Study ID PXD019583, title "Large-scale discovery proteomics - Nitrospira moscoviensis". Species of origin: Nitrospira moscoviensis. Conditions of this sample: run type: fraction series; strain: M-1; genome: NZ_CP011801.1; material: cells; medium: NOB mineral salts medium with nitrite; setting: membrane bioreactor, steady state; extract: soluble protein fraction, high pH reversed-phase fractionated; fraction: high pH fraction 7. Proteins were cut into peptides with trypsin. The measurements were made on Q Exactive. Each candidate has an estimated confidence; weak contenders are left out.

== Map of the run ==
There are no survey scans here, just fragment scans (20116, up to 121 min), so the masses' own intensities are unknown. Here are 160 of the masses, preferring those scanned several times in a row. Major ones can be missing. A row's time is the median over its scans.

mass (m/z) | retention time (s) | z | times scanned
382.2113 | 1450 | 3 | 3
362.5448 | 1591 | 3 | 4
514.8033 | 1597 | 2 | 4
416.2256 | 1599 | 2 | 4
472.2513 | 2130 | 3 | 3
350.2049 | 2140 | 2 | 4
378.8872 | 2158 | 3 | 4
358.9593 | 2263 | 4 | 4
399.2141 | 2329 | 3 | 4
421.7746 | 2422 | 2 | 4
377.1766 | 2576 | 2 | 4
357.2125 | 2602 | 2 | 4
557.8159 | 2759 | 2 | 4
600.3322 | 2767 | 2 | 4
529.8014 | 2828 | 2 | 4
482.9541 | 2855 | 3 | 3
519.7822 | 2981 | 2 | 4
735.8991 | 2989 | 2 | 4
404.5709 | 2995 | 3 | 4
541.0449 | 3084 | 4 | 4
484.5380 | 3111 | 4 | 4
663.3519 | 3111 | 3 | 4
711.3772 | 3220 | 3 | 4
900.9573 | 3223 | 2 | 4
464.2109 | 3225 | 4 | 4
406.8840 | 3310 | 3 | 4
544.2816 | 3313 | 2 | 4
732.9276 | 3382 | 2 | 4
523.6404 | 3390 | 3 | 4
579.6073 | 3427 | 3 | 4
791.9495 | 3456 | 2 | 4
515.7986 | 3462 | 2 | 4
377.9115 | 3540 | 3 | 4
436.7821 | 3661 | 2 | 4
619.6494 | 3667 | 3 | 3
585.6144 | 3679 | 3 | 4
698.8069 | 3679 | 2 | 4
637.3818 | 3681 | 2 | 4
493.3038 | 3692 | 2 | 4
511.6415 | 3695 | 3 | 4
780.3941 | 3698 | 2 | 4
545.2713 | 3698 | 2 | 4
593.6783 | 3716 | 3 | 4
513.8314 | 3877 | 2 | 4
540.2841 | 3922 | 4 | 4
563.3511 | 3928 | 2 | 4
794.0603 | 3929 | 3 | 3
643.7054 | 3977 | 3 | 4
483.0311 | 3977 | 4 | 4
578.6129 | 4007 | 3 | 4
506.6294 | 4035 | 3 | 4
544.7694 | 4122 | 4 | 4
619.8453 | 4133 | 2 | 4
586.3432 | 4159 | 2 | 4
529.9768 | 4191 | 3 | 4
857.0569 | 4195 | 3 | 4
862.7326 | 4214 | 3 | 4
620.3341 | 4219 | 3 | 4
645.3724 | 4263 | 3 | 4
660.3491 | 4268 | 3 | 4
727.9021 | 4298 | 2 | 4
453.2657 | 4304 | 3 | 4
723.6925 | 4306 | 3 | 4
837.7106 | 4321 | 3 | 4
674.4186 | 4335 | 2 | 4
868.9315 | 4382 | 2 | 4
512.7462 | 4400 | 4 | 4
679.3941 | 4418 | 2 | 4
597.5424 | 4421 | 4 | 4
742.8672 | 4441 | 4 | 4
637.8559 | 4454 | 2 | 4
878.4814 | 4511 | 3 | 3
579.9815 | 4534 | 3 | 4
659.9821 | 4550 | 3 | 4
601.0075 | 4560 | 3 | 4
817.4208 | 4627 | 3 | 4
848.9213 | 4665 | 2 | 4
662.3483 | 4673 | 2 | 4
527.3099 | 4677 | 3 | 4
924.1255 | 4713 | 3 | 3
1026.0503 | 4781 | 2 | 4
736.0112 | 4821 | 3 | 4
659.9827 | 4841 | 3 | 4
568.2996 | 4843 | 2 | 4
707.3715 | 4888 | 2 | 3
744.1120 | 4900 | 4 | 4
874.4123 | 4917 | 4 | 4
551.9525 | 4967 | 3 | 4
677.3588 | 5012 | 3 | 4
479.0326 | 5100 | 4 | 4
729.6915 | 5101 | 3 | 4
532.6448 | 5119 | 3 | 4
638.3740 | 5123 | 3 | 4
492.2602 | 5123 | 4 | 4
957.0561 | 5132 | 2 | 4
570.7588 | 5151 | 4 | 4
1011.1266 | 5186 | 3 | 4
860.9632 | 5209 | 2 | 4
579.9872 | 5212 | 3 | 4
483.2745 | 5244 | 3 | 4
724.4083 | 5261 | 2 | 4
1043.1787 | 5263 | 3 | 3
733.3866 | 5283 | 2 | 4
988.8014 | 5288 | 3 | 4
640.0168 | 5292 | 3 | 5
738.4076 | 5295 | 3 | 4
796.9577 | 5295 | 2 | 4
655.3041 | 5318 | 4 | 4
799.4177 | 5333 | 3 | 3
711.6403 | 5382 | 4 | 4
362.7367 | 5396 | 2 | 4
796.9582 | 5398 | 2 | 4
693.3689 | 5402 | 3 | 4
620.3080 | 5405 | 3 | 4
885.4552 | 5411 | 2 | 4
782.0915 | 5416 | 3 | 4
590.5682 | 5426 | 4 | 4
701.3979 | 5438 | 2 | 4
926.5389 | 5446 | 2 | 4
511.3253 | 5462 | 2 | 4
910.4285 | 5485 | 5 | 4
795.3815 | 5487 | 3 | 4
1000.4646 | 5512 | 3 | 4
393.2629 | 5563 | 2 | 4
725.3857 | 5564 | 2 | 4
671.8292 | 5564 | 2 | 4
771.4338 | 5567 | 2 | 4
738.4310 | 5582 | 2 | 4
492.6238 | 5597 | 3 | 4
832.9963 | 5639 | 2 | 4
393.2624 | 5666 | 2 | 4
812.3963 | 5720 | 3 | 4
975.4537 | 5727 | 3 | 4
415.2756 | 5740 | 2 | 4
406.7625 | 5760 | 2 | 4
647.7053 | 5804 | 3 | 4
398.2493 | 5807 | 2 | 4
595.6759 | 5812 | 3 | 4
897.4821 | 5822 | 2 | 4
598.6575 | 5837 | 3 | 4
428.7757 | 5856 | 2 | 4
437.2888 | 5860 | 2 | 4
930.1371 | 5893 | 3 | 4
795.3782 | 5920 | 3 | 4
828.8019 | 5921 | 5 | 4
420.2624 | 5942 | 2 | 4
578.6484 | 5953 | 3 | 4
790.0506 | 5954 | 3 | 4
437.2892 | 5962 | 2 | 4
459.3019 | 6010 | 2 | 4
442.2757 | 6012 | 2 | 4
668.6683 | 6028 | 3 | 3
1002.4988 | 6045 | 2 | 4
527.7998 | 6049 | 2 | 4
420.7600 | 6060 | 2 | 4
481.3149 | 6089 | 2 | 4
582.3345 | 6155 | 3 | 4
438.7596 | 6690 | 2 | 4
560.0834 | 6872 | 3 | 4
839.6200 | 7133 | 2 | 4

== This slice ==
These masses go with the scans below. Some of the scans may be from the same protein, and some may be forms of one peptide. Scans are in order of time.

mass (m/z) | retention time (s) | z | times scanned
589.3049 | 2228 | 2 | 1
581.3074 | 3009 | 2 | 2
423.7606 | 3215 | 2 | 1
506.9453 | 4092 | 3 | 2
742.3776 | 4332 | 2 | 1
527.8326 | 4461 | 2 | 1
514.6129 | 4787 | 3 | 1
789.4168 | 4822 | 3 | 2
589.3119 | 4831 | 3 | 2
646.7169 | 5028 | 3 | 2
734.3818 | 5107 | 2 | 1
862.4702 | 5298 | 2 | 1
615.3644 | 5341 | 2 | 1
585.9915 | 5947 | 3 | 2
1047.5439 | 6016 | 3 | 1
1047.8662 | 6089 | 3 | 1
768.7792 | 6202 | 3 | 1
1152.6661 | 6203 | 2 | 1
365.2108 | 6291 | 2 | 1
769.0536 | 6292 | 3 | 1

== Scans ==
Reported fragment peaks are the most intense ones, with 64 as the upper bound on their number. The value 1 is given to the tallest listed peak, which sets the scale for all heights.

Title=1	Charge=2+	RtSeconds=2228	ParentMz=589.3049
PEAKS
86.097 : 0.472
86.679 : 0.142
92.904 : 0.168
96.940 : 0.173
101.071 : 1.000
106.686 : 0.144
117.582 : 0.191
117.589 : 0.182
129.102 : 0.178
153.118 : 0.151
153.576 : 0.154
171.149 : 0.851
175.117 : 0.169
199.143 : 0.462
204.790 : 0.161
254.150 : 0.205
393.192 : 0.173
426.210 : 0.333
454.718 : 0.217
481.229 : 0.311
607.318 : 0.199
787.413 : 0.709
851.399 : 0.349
Fragment matches: 175.12: y1 +R | 393.19: y3 +MS | 607.32: y5 +TL | 851.40: y7 +PM[Oxidation] | 426.21: y7 2+ | 199.14: b2 +VV | 787.41: y7-CH4SO | 481.23: y8-H2O 2+ | 171.15: a2 | 86.10: immonium L/I | 101.07: immonium Q
Hits: {"VVQPM[Oxidation]TLMSR": 0.99}

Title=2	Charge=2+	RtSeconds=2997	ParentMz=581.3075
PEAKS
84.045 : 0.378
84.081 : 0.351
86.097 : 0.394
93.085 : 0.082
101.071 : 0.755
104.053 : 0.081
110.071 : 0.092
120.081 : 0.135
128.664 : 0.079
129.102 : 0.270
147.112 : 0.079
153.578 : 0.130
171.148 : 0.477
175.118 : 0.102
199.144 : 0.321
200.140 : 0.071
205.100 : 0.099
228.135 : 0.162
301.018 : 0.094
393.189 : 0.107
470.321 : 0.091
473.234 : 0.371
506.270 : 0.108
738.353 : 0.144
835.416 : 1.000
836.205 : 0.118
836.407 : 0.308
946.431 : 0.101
Relative to scan 1, the neutral mass is about 15.99 Da lighter. Shared peaks include scan 1's b2, y1 and y3. Shifted by that mass: scan 1's y7 to 835.42.
Fragment matches: 175.12: y1 +R | 393.19: y3 +MS | 506.27: y4 +L | 738.35: y6 +MT | 835.42: y7 +P | 199.14: b2 +VV | 946.43: y8-NH3 | 473.23: y8-H2O 2+ | 171.15: a2 | 200.14: int VQ-CO | 228.14: int VQ | 84.05: immonium Q-NH3 | 86.10: immonium L/I | 101.07: immonium Q | 104.05: immonium M
Hits: {"VVQPMTLMSR": 0.99}

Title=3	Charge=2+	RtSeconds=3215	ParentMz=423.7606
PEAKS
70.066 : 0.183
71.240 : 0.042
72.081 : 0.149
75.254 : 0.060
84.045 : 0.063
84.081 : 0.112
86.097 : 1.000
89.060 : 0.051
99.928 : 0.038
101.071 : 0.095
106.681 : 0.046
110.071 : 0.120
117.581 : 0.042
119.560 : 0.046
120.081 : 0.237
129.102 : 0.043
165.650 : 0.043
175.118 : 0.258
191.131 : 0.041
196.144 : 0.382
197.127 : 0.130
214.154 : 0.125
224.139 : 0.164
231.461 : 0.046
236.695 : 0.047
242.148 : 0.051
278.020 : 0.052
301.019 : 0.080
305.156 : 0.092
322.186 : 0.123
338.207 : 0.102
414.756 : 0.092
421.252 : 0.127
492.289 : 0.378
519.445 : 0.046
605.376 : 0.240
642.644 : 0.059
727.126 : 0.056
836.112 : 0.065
Fragment matches: 175.12: y1 +R | 322.19: y2 +F | 421.25: y3 +V | 492.29: y4 +A | 605.38: y5 +L | 242.15: b2 +QL | 305.16: y2-NH3 | 224.14: b2-H2O | 338.21: b3-NH3 | 101.07: a1 | 214.15: a2 | 414.76: precursor-H2O 2+ | 72.08: immonium V | 84.05: immonium Q-NH3 | 86.10: immonium L/I | 120.08: immonium F
Hits: {"QLLAVFR": 0.99}

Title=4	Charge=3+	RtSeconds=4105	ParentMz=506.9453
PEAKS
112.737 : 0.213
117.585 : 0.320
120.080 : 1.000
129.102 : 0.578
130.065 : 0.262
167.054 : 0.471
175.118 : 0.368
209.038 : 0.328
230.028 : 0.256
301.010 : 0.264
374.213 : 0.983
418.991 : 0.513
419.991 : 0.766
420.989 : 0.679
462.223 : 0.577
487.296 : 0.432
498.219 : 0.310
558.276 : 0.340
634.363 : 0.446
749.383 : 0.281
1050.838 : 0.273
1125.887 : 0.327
Fragment matches: 175.12: y1 +R | 374.21: y3 +AQ | 487.30: y4 +I | 634.36: y5 +F | 749.38: y6 +D | 120.08: immonium F
Hits: {"VTKNDVLDFIAQR": 0.90}

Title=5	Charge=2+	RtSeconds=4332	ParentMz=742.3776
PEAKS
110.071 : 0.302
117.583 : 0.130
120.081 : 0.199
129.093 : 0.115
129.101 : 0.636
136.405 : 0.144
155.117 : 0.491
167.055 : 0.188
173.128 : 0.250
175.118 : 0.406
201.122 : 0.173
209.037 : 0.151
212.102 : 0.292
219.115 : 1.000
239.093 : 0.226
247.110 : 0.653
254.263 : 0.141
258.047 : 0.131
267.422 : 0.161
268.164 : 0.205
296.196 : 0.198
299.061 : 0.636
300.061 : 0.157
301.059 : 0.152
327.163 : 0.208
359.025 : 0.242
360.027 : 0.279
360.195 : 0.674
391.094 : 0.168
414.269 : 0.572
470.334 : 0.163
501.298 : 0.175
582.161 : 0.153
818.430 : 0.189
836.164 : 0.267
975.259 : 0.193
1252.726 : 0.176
Fragment matches: 414.27: y4 | 501.30: y5 +S | 247.11: b2 +M[Oxidation]V | 360.20: b3 +L | 129.10: y1-H2O | 296.20: b3-CH4SO | 219.12: a2 | 268.16: int PLG | 120.08: immonium F
Hits: {"M[Oxidation]VLLEFSM[Oxidation]SPLGK": 0.90}

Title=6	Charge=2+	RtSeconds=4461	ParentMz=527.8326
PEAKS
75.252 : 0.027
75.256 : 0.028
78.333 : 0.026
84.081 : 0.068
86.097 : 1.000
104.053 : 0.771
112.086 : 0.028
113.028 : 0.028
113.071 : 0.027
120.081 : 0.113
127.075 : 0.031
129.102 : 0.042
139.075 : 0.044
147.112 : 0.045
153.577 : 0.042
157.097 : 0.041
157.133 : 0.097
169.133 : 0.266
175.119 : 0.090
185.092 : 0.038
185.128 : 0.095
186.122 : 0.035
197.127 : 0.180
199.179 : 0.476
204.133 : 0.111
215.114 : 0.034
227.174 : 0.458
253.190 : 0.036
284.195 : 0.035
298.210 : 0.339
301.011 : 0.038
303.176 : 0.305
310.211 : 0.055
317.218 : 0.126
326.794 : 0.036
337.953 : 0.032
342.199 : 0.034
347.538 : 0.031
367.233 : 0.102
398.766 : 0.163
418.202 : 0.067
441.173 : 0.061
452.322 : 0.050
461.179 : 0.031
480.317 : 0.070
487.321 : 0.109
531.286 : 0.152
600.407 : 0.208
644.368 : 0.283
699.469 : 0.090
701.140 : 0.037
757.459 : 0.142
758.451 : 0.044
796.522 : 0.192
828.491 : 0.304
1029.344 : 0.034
Fragment matches: 175.12: y1 +R | 303.18: y3 +AG | 418.20: y4 +D | 531.29: y5 +L | 644.37: y6 +L | 757.46: y7 +I | 828.49: y8 +A | 227.17: b2 +LL | 298.21: b3 +A | 215.11: y2-NH3 | 199.18: a2 | 157.13: int LA-CO | 185.13: int LA | 342.20: int LLD | 86.10: immonium L/I | 112.09: immonium R-NH3
Hits: {"LLAILLDAGR": 0.99}
Looks chimeric with: AGMPVLGILGK (2+), giving 147.11: y1 | 204.13: y2 | 317.22: y3 | 487.32: y5 | 600.41: y6 | 699.47: y7 | 796.52: y8

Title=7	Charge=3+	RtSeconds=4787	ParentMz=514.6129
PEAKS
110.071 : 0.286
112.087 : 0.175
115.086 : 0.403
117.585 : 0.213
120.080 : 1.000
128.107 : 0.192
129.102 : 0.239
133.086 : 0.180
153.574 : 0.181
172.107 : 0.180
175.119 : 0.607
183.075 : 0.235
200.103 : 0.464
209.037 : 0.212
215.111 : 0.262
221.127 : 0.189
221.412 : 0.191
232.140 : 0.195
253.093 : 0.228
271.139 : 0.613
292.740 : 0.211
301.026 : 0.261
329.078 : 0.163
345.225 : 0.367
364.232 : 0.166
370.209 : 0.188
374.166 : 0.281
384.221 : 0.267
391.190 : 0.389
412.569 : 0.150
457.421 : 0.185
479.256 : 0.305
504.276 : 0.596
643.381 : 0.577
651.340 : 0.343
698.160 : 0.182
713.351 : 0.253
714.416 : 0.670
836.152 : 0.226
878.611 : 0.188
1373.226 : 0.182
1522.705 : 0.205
Fragment matches: 175.12: y1 +R | 391.19: y3 +SE | 504.28: y4 +L | 651.34: y5 +F | 364.23: b3 +LLH | 479.26: b4 +D | 374.17: y3-NH3 | 110.07: immonium H | 112.09: immonium R-NH3 | 120.08: immonium F
Hits: {"LLHDPLTTFLSER": 0.99}
Looks chimeric with: AQALPTMIAAQVIGR (3+), giving 200.10: b2 | 232.14: y2 | 271.14: b3 | 384.22: b4 | 643.38: y6 | 714.42: y7

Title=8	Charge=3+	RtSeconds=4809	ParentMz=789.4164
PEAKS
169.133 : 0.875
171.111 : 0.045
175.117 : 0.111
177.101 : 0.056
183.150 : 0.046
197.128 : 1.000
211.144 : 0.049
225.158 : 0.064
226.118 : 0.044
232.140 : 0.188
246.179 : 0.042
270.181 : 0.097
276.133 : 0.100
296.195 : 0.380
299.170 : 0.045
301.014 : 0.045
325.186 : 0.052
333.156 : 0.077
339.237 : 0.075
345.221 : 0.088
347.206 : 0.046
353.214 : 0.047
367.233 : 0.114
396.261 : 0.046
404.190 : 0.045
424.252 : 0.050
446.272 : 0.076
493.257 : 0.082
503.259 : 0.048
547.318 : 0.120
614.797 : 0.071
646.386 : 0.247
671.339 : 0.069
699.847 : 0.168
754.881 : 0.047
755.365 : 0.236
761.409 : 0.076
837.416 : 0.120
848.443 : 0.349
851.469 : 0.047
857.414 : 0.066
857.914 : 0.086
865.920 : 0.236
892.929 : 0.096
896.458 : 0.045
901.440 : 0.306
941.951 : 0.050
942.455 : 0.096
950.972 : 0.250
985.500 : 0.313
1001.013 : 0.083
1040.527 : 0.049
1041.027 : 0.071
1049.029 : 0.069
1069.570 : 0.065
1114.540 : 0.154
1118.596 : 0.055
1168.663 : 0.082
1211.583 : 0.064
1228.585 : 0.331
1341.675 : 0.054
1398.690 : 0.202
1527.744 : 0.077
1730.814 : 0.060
Fragment matches: 175.12: y1 +R | 232.14: y2 +G | 345.22: y3 +L | 446.27: y4 +T | 547.32: y5 +T | 646.39: y6 +V | 761.41: y7 +D | 848.44: y8 +S | 985.50: y9 +H | 493.26: y9 2+ | 1114.54: y10 +E | 1228.59: y11 +N | 614.80: y11 2+ | 1341.68: y12 +I | 671.34: y12 2+ | 1398.69: y13 +G | 699.85: y13 2+ | 837.42: y15 2+ +FQ | 1730.81: y16 +G | 865.92: y16 2+ | 901.44: y17 2+ +A | 950.97: y18 2+ +V | 1049.03: y20 2+ +PV | 270.18: b3 +GVI | 367.23: b4 +P | 754.88: y14-H2O 2+ | 755.37: y14-NH3 2+ | 857.41: y16-NH3 2+ | 892.93: y17-NH3 2+ | 942.46: y18-NH3 2+ | 1040.53: y20-NH3 2+ | 339.24: a4 | 169.13: int PV-CO | 171.11: int VA | 183.15: int IP-CO | 197.13: int PV | 211.14: int IP | 276.13: int FQ | 296.20: int PVV | 299.17: int QGI | 333.16: int GFQ | 404.19: int AGFQ | 424.25: int PVVAG | 857.91: y16-NH3 2+ isotope | 1041.03: y20-NH3 2+ isotope
Hits: {"GVIPVVAGFQGINEHSDVTTLGR": 0.99}

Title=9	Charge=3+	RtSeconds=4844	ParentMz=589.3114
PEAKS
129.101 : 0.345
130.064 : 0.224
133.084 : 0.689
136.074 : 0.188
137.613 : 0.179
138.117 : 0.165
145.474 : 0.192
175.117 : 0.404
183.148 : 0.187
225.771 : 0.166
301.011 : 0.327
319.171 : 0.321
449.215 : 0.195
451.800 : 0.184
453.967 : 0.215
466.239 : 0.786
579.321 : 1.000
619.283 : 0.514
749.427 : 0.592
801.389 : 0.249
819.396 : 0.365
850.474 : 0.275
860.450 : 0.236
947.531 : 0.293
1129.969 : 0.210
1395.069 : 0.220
Fragment matches: 175.12: y1 +R | 319.17: y3 +GS | 466.24: y4 +F | 579.32: y5 +L | 749.43: y7 +GI | 850.47: y8 +T | 947.53: y9 +P | 619.28: b5 | 819.40: b7 +IS | 449.22: y4-NH3 | 801.39: b7-H2O
Hits: {"ADRFEISPTGILFGSR": 0.99}

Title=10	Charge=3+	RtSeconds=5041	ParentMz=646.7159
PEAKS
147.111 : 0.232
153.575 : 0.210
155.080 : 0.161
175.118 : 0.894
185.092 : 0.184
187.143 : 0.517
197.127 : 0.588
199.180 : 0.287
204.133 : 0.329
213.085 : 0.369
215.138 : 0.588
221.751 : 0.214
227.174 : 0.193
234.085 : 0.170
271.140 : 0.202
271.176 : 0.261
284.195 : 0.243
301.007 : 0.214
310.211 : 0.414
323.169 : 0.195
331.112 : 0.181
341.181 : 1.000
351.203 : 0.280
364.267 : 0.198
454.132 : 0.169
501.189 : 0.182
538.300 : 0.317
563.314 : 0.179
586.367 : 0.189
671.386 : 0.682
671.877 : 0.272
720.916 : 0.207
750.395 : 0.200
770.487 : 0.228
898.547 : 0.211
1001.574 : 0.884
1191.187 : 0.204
Fragment matches: 147.11: y1 +K | 204.13: y2 +G | 351.20: y3 +F | 1001.57: y10 | 671.39: y13 2+ +PDK | 720.92: y14 2+ +V | 215.14: b2 +IT | 197.13: b2-H2O | 310.21: b3-H2O | 187.14: a2 | 271.14: int AAQ | 284.20: int IIG | 341.18: int PDK | 538.30: int PGIAAQ
Hits: {"ITIIGVPDKPGIAAQIFGK": 0.90}

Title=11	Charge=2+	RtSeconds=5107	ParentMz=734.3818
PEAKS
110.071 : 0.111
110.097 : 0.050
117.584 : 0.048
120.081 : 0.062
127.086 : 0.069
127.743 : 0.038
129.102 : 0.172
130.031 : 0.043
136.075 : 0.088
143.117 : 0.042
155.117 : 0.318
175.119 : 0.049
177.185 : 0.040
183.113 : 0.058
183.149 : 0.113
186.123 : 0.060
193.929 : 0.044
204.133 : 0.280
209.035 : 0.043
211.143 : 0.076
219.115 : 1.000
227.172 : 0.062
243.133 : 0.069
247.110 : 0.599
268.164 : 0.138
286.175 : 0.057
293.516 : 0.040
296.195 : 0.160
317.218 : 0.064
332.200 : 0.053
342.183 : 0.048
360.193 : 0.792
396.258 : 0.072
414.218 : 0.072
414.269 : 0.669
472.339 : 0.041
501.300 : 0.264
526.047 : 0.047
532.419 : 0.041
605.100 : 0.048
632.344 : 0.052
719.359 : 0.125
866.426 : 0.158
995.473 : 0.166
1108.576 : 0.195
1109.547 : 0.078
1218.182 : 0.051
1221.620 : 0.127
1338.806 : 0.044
Relative to scan 5, the neutral mass is about 15.99 Da lighter. The peaks in common include scan 5's b2, b3, y4 and y5.
Fragment matches: 204.13: y2 +GK | 317.22: y3 +L | 414.27: y4 +P | 501.30: y5 +S | 632.34: y6 +M | 995.47: y9 +EFS | 247.11: b2 +M[Oxidation]V | 360.19: b3 +L | 129.10: y1-H2O | 186.12: y2-H2O | 396.26: y4-H2O | 183.11: b2-CH4SO | 296.20: b3-CH4SO | 342.18: b3-H2O | 219.12: a2 | 332.20: a3 | 183.15: int PL-CO | 211.14: int PL | 227.17: int LL | 243.13: int LE | 268.16: int PLG | 120.08: immonium F
Hits: {"M[Oxidation]VLLEFSMSPLGK": 0.99}

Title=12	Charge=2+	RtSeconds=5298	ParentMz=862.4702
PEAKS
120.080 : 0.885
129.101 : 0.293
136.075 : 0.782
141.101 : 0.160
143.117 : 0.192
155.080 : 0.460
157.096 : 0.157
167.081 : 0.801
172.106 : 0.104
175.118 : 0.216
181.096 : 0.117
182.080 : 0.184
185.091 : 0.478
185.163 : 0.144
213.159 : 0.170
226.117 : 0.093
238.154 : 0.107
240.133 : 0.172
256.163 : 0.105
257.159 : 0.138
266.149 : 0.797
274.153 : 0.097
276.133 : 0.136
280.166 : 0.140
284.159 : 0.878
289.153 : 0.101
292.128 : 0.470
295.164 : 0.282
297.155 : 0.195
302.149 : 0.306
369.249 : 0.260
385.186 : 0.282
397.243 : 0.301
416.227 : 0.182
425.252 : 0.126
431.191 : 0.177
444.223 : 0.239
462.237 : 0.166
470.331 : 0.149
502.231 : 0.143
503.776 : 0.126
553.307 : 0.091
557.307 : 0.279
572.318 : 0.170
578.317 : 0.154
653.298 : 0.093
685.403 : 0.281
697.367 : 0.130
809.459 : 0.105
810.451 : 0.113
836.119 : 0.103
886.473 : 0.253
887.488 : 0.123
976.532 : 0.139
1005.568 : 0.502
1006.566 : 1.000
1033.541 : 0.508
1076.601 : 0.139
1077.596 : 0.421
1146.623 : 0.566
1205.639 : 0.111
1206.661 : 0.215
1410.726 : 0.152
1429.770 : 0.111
Fragment matches: 182.08: y1 +Y | 295.16: y2 +L | 578.32: y5 +PSV | 462.24: b4 | 886.47: b9 | 1033.54: b10 +F | 1146.62: b11 +L | 1429.77: b14 +PSV | 444.22: b4-H2O | 572.32: b5-H2O | 143.12: a2 | 226.12: int PAG | 266.15: int PSV-H2O | 276.13: int GAF | 284.16: int PSV | 297.16: int PAGA | 397.24: int LPSV | 557.31: int PAGAFL | 120.08: immonium F | 136.08: immonium Y
Hits: {"GLYQKPAGAFLPSVLY": 0.90}

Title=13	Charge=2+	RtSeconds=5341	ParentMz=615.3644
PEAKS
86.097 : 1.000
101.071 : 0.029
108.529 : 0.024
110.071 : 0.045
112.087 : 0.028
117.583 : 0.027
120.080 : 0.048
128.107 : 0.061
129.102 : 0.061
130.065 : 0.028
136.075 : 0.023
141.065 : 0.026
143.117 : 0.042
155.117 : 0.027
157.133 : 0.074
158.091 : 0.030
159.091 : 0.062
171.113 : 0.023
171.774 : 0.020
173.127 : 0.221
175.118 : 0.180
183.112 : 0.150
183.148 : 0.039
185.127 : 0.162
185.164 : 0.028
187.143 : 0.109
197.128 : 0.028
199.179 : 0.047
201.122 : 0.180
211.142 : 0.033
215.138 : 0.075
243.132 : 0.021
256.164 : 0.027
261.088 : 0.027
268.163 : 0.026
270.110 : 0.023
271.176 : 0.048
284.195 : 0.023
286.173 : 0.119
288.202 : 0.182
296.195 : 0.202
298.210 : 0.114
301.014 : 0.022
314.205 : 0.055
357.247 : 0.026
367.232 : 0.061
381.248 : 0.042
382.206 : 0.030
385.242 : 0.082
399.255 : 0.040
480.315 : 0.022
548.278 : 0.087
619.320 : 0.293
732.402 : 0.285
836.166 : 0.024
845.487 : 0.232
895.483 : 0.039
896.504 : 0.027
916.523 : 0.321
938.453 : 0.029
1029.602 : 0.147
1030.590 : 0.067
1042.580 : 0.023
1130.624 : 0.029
Fragment matches: 175.12: y1 +R | 288.20: y2 +L | 548.28: y4 +ME | 619.32: y5 +A | 732.40: y6 +L | 845.49: y7 +L | 916.52: y8 +A | 1029.60: y9 +I | 201.12: b2 +VT | 314.21: b3 +I | 385.24: b4 +A | 158.09: y1-NH3 | 271.18: y2-NH3 | 183.11: b2-H2O | 296.20: b3-H2O | 367.23: b4-H2O | 480.32: b5-H2O | 173.13: a2 | 357.25: a4 | 157.13: int IA-CO | 185.13: int IA | 187.14: int TI-CO | 197.13: int TI-H2O | 215.14: int TI | 243.13: int EL | 261.09: int ME | 268.16: int TIA-H2O | 286.17: int TIA | 298.21: int IAL | 399.26: int TIAL | 86.10: immonium L/I | 112.09: immonium R-NH3
Hits: {"VTIALLAMELR": 0.99}

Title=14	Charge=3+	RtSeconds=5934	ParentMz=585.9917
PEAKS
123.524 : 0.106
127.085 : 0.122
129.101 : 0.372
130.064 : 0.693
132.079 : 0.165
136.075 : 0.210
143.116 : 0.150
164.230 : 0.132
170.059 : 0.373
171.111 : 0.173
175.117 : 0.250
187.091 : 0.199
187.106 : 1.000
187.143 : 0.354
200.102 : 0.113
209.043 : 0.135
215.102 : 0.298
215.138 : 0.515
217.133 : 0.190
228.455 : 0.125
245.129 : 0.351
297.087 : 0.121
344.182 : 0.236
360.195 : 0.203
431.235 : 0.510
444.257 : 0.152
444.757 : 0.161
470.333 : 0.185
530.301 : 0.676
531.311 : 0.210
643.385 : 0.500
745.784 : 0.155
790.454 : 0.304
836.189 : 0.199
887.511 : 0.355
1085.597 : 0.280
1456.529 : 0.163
Fragment matches: 175.12: y1 +R | 360.20: y3 +QG | 431.24: y4 +A | 530.30: y5 +V | 643.39: y6 +I | 790.45: y7 +F | 887.51: y8 +P | 444.26: y8 2+ | 1085.60: y10 +PT | 215.10: b2 +DV | 187.11: a2 | 143.12: int VA-CO | 171.11: int VA | 187.14: int TL-CO | 200.10: int AQ | 215.14: int TL | 217.13: int PF-CO | 245.13: int PF | 344.18: int TLE | 444.76: y8 2+ isotope
Hits: {"DVTLELPTPFIVAQGR": 0.99}

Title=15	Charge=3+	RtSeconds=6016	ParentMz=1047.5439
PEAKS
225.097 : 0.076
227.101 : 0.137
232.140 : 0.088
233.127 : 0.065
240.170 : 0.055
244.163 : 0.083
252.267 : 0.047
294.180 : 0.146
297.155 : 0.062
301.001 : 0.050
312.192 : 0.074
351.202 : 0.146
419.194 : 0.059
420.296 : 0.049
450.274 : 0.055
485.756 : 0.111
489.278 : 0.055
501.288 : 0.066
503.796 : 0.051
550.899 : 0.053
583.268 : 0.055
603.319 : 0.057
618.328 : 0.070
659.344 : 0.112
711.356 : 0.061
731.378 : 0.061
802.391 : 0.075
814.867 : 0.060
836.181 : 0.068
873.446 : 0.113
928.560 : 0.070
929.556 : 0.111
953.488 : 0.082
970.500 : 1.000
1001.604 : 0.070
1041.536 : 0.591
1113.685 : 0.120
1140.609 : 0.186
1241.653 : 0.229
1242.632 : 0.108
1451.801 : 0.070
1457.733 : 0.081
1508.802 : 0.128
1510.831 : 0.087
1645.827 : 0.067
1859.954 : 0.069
Fragment matches: 232.14: y2 +GR | 489.28: y5 +GSI | 603.32: y6 +N | 731.38: y7 +Q | 873.45: y9 +AA | 970.50: y10 +P | 485.76: y10 2+ | 1041.54: y11 +A | 1140.61: y12 +V | 1241.65: y13 +T | 1451.80: y15 +PI | 1508.80: y16 +G | 953.49: y10-NH3 | 294.18: int PIT-H2O | 312.19: int PIT
Hits: {"VVGSNFLWEGDTIGGVGPITVAPAAQNGSIGR selected as M+1": 0.85, "something else": 0.15}

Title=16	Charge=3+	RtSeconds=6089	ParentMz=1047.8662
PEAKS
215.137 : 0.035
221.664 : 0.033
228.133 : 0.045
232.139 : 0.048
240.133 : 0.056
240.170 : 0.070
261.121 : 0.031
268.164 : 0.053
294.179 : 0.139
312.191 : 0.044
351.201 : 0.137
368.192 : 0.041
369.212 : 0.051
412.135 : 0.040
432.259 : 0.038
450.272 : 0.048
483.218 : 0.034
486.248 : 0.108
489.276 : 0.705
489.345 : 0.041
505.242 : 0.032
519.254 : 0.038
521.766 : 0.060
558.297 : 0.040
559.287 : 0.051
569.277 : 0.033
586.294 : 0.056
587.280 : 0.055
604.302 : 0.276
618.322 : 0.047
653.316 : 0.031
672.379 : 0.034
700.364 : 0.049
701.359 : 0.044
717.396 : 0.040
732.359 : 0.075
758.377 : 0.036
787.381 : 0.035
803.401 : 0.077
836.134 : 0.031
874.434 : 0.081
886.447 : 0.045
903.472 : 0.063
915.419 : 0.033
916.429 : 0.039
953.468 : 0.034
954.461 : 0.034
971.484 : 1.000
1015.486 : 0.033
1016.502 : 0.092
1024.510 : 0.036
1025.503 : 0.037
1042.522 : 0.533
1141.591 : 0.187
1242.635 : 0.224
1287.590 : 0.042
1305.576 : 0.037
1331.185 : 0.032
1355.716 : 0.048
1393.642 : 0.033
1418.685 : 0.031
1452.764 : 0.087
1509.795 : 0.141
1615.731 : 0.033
Fragment matches: 232.14: y2 +GR | 432.26: y4 +SI | 489.28: y5 +G | 732.36: y7 +QN[Deamidated] | 803.40: y8 +A | 874.43: y9 +A | 971.48: y10 +P | 486.25: y10 2+ | 1042.52: y11 +A | 521.77: y11 2+ | 1141.59: y12 +V | 1242.64: y13 +T | 1355.72: y14 +I | 1452.76: y15 +P | 1509.80: y16 +G | 604.30: b6 | 717.40: b7 +L | 903.47: b8 +W | 1418.69: b13 | 953.47: y10-H2O | 954.46: y10-NH3 | 1024.51: y11-H2O | 1025.50: y11-NH3 | 586.29: b6-H2O | 587.28: b6-NH3 | 700.36: b7-NH3 | 886.45: b8-NH3 | 1015.49: b9-NH3 | 1287.59: b12-H2O | 215.14: int TI | 228.13: int IGG | 240.13: int APA | 268.16: int GPI | 294.18: int PIT-H2O | 312.19: int PIT | 368.19: int PAAQ | 369.21: int GPIT | 483.22: int PAAQN[Deamidated]
Hits: {"VVGSNFLWEGDTIGGVGPITVAPAAQN[Deamidated]GSIGR selected as M+1": 0.75, "VVGSNFLWEGDTIGGVGPITVAPAAQ[Deamidated]NGSIGR selected as M+1": 0.10}

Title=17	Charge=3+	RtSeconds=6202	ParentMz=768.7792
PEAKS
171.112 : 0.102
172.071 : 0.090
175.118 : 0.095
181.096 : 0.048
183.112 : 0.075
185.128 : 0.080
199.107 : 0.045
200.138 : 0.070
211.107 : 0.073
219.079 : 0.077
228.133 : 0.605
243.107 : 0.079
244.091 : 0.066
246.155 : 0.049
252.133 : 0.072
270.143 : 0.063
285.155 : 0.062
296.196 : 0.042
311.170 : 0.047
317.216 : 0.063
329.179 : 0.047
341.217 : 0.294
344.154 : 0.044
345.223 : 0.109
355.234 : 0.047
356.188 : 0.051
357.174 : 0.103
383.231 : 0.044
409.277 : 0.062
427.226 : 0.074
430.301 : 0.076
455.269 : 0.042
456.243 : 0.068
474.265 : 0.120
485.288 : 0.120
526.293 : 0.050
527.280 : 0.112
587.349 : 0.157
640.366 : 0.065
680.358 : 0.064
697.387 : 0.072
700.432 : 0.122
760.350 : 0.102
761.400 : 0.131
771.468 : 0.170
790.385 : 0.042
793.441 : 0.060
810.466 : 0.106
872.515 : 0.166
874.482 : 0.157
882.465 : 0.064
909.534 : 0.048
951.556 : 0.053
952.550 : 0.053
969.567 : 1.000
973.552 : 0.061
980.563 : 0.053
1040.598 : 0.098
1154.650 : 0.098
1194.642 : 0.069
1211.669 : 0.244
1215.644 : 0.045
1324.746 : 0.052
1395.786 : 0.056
Fragment matches: 175.12: y1 +R | 246.16: y2 +A | 345.22: y3 +V | 474.27: y4 +E | 587.35: y5 +L | 700.43: y6 +L | 771.47: y7 +A | 872.52: y8 +T | 969.57: y9 +P | 485.29: y9 2+ | 1040.60: y10 +A | 1154.65: y11 +N | 1211.67: y12 +G | 1324.75: y13 +I | 1395.79: y14 +A | 228.13: b2 +LN | 341.22: b3 +L | 697.39: b7 | 810.47: b8 +I | 909.53: b9 +V | 951.56: y9-H2O | 952.55: y9-NH3 | 1194.64: y12-NH3 | 973.55: y20-H2O 2+ | 211.11: b2-NH3 | 680.36: b7-NH3 | 793.44: b8-NH3 | 200.14: a2 | 171.11: int VA | 172.07: int GN | 181.10: int PT-H2O | 185.13: int AI | 199.11: int PT | 243.11: int GNA | 244.09: int N[Deamidated]GA | 252.13: int APT-H2O | 270.14: int APT | 285.16: int IGN | 355.23: int AIVA | 356.19: int AIGN | 357.17: int LN[Deamidated]GA | 456.24: int NLLN[Deamidated]
Hits: {"LNLLN[Deamidated]GAIVAIGNAPTALLEVAR": 0.95}

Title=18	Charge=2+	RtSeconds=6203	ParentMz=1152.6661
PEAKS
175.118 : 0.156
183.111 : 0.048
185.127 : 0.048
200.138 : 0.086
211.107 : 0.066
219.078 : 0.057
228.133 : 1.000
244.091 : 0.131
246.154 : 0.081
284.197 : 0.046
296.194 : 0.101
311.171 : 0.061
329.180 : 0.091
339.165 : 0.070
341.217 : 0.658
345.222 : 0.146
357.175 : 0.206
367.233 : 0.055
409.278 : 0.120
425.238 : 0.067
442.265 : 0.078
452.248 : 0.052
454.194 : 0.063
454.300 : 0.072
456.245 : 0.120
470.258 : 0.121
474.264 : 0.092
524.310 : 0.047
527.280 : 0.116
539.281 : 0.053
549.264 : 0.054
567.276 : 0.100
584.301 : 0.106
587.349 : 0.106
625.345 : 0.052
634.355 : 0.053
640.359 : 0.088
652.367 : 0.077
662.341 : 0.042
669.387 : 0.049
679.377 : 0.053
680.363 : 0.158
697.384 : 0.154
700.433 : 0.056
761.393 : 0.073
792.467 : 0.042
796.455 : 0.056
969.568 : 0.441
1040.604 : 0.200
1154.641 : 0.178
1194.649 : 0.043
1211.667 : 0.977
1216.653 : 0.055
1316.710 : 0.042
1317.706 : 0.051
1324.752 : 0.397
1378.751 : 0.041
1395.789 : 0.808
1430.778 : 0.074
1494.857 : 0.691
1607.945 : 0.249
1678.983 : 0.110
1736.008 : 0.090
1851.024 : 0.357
Same neutral mass as scan 17, at another charge and at about the same time. Shared peaks include that scan's y5, y6, y9, y10, y11, y12, y13 and y14.
Fragment matches: 175.12: y1 +R | 246.15: y2 +A | 345.22: y3 +V | 474.26: y4 +E | 587.35: y5 +L | 700.43: y6 +L | 969.57: y9 +PTA | 1040.60: y10 +A | 1154.64: y11 +N | 1211.67: y12 +G | 1324.75: y13 +I | 1395.79: y14 +A | 1494.86: y15 +V | 1607.95: y16 +I | 1678.98: y17 +A | 1736.01: y18 +G | 1851.02: y19 +N[Deamidated] | 228.13: b2 +LN | 341.22: b3 +L | 454.30: b4 +L | 697.38: b7 +N[Deamidated]GA | 1194.65: y12-NH3 | 1378.75: y14-NH3 | 211.11: b2-NH3 | 679.38: b7-H2O | 680.36: b7-NH3 | 200.14: a2 | 669.39: a7 | 185.13: int AI | 244.09: int N[Deamidated]GA | 284.20: int AIV | 357.18: int LN[Deamidated]GA | 456.25: int NLLN[Deamidated]
Hits: {"LNLLN[Deamidated]GAIVAIGNAPTALLEVAR": 0.99}

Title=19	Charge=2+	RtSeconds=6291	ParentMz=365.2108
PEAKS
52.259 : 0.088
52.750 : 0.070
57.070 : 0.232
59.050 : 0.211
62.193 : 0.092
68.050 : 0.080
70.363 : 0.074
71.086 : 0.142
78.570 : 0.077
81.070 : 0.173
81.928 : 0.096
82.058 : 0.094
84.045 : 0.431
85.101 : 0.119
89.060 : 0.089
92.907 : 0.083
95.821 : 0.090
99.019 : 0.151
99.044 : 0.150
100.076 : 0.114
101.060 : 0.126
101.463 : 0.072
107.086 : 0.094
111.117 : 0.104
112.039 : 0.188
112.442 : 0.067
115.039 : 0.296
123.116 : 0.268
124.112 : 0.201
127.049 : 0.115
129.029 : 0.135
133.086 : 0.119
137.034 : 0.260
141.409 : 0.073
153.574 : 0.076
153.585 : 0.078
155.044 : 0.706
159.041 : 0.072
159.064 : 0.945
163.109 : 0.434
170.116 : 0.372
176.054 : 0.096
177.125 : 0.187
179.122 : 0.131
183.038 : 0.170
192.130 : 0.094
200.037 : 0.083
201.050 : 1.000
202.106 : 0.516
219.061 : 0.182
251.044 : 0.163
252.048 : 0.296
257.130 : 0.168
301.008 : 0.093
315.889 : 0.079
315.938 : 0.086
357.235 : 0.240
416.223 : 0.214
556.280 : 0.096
Fragment matches: no ion series assigned
Hits: no reliable match

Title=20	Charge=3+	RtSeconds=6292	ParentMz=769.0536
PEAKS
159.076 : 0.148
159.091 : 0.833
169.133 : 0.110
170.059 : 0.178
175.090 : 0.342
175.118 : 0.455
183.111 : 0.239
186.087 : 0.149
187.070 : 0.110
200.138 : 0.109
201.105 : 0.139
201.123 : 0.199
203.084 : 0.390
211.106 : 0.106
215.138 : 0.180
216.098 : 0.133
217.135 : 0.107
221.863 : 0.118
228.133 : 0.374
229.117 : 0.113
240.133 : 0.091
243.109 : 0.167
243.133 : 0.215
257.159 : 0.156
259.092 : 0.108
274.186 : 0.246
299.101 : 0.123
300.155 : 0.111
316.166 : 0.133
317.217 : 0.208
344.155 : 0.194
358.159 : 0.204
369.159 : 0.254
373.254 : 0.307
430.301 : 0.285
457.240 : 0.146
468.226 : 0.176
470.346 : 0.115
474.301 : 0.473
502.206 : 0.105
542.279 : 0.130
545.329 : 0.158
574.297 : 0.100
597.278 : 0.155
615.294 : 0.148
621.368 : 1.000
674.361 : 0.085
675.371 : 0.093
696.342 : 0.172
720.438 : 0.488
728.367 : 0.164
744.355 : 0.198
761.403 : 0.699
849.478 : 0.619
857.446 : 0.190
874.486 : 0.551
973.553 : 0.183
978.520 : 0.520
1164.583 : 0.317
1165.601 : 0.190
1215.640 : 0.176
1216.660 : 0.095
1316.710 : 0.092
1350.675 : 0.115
Fragment matches: 175.12: y1 +R | 274.19: y2 +V | 373.25: y3 +V | 474.30: y4 +T | 621.37: y5 +F | 720.44: y6 +V | 849.48: y7 +E | 978.52: y8 +E | 1350.68: y11 +GEW | 228.13: b2 +LN | 257.16: y2-NH3 | 211.11: b2-NH3 | 696.34: b7-NH3 | 200.14: a2 | 159.08: int GT | 183.11: int TV-H2O | 187.07: int EG | 201.12: int TV | 215.14: int LE-CO | 229.12: int EV | 243.13: int LE | 259.09: int EE | 300.16: int LEG | 358.16: int EEV | 159.09: immonium W
Hits: {"LNPMGTVLEGEWEEVFTVVR": 0.99}

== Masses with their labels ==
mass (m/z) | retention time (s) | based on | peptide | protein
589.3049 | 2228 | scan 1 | VVQPM[Oxidation]TLMSR | N-acetyltransferase domain-containing protein (A0A0K2GBQ2)
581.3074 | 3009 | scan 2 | VVQPMTLMSR | N-acetyltransferase domain-containing protein (A0A0K2GBQ2)
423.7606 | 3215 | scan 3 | QLLAVFR | Tll0287-like domain-containing protein (A0A0K2GA34)
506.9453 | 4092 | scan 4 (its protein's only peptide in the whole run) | VTKNDVLDFIAQR | Dihydrolipoamide acetyltransferase component of pyruvate dehydrogenase complex (A0A0K2G6E4) (rests on one peptide)
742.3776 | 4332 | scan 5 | M[Oxidation]VLLEFSM[Oxidation]SPLGK | Thiamine-binding protein domain-containing protein (A0A0K2GB19)
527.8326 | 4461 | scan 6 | LLAILLDAGR | Tll0287-like domain-containing protein (A0A0K2GA34)
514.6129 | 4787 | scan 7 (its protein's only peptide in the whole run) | LLHDPLTTFLSER | Alternative thymidylate synthase-like protein (A0A0K2GJU8) (rests on one peptide)
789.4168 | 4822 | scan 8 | GVIPVVAGFQGINEHSDVTTLGR | lysC
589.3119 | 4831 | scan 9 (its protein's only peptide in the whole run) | ADRFEISPTGILFGSR | truD (rests on one peptide)
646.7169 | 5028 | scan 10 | ITIIGVPDKPGIAAQIFGK | lysC
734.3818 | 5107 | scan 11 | M[Oxidation]VLLEFSMSPLGK | Thiamine-binding protein domain-containing protein (A0A0K2GB19)
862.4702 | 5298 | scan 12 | GLYQKPAGAFLPSVLY | N-acetyltransferase domain-containing protein (A0A0K2GBQ2)
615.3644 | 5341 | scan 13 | VTIALLAMELR | lysC
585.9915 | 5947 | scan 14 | DVTLELPTPFIVAQGR | cbiC
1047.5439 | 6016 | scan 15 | VVGSNFLWEGDTIGGVGPITVAPAAQNGSIGR selected as M+1 | N-acetyltransferase domain-containing protein (A0A0K2GBQ2)
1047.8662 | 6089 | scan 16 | VVGSNFLWEGDTIGGVGPITVAPAAQN[Deamidated]GSIGR selected as M+1 (uncertain) | N-acetyltransferase domain-containing protein (A0A0K2GBQ2)
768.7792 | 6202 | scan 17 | LNLLN[Deamidated]GAIVAIGNAPTALLEVAR | cbiC
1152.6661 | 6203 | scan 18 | LNLLN[Deamidated]GAIVAIGNAPTALLEVAR | cbiC
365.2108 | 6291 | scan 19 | unlabelled | -
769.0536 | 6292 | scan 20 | LNPMGTVLEGEWEEVFTVVR | Thiamine-binding protein domain-containing protein (A0A0K2GB19)

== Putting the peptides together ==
- Scans 1, 2, 12, 15 and 16: 3 peptides of N-acetyltransferase domain-containing protein (NITMOv2_1961, A0A0K2GBQ2). These scans cover residues 67-98 and 260-285 of its 285 residues.
- Scans 3 and 6: 2 peptides of Tll0287-like domain-containing protein (NITMOv2_1386, A0A0K2GA34). These scans cover residues 35-44 and 72-78 of its 249 residues.
- Scans 5, 11 and 20: 2 peptides of Thiamine-binding protein domain-containing protein (NITMOv2_1746, A0A0K2GB19). These scans cover residues 1-13 and 37-56 of its 102 residues.
- Scans 8, 10 and 13: 3 peptides of Aspartokinase (lysC, A0A0K2GIY5). These scans cover residues 76-86, 128-150 and 264-282 of its 406 residues.
- Scans 14, 17 and 18: 2 peptides of Cobalt-precorrin-8X methylmutase (cbiC, A0A0K2GAX8). These scans cover residues 129-151 and 178-193 of its 216 residues.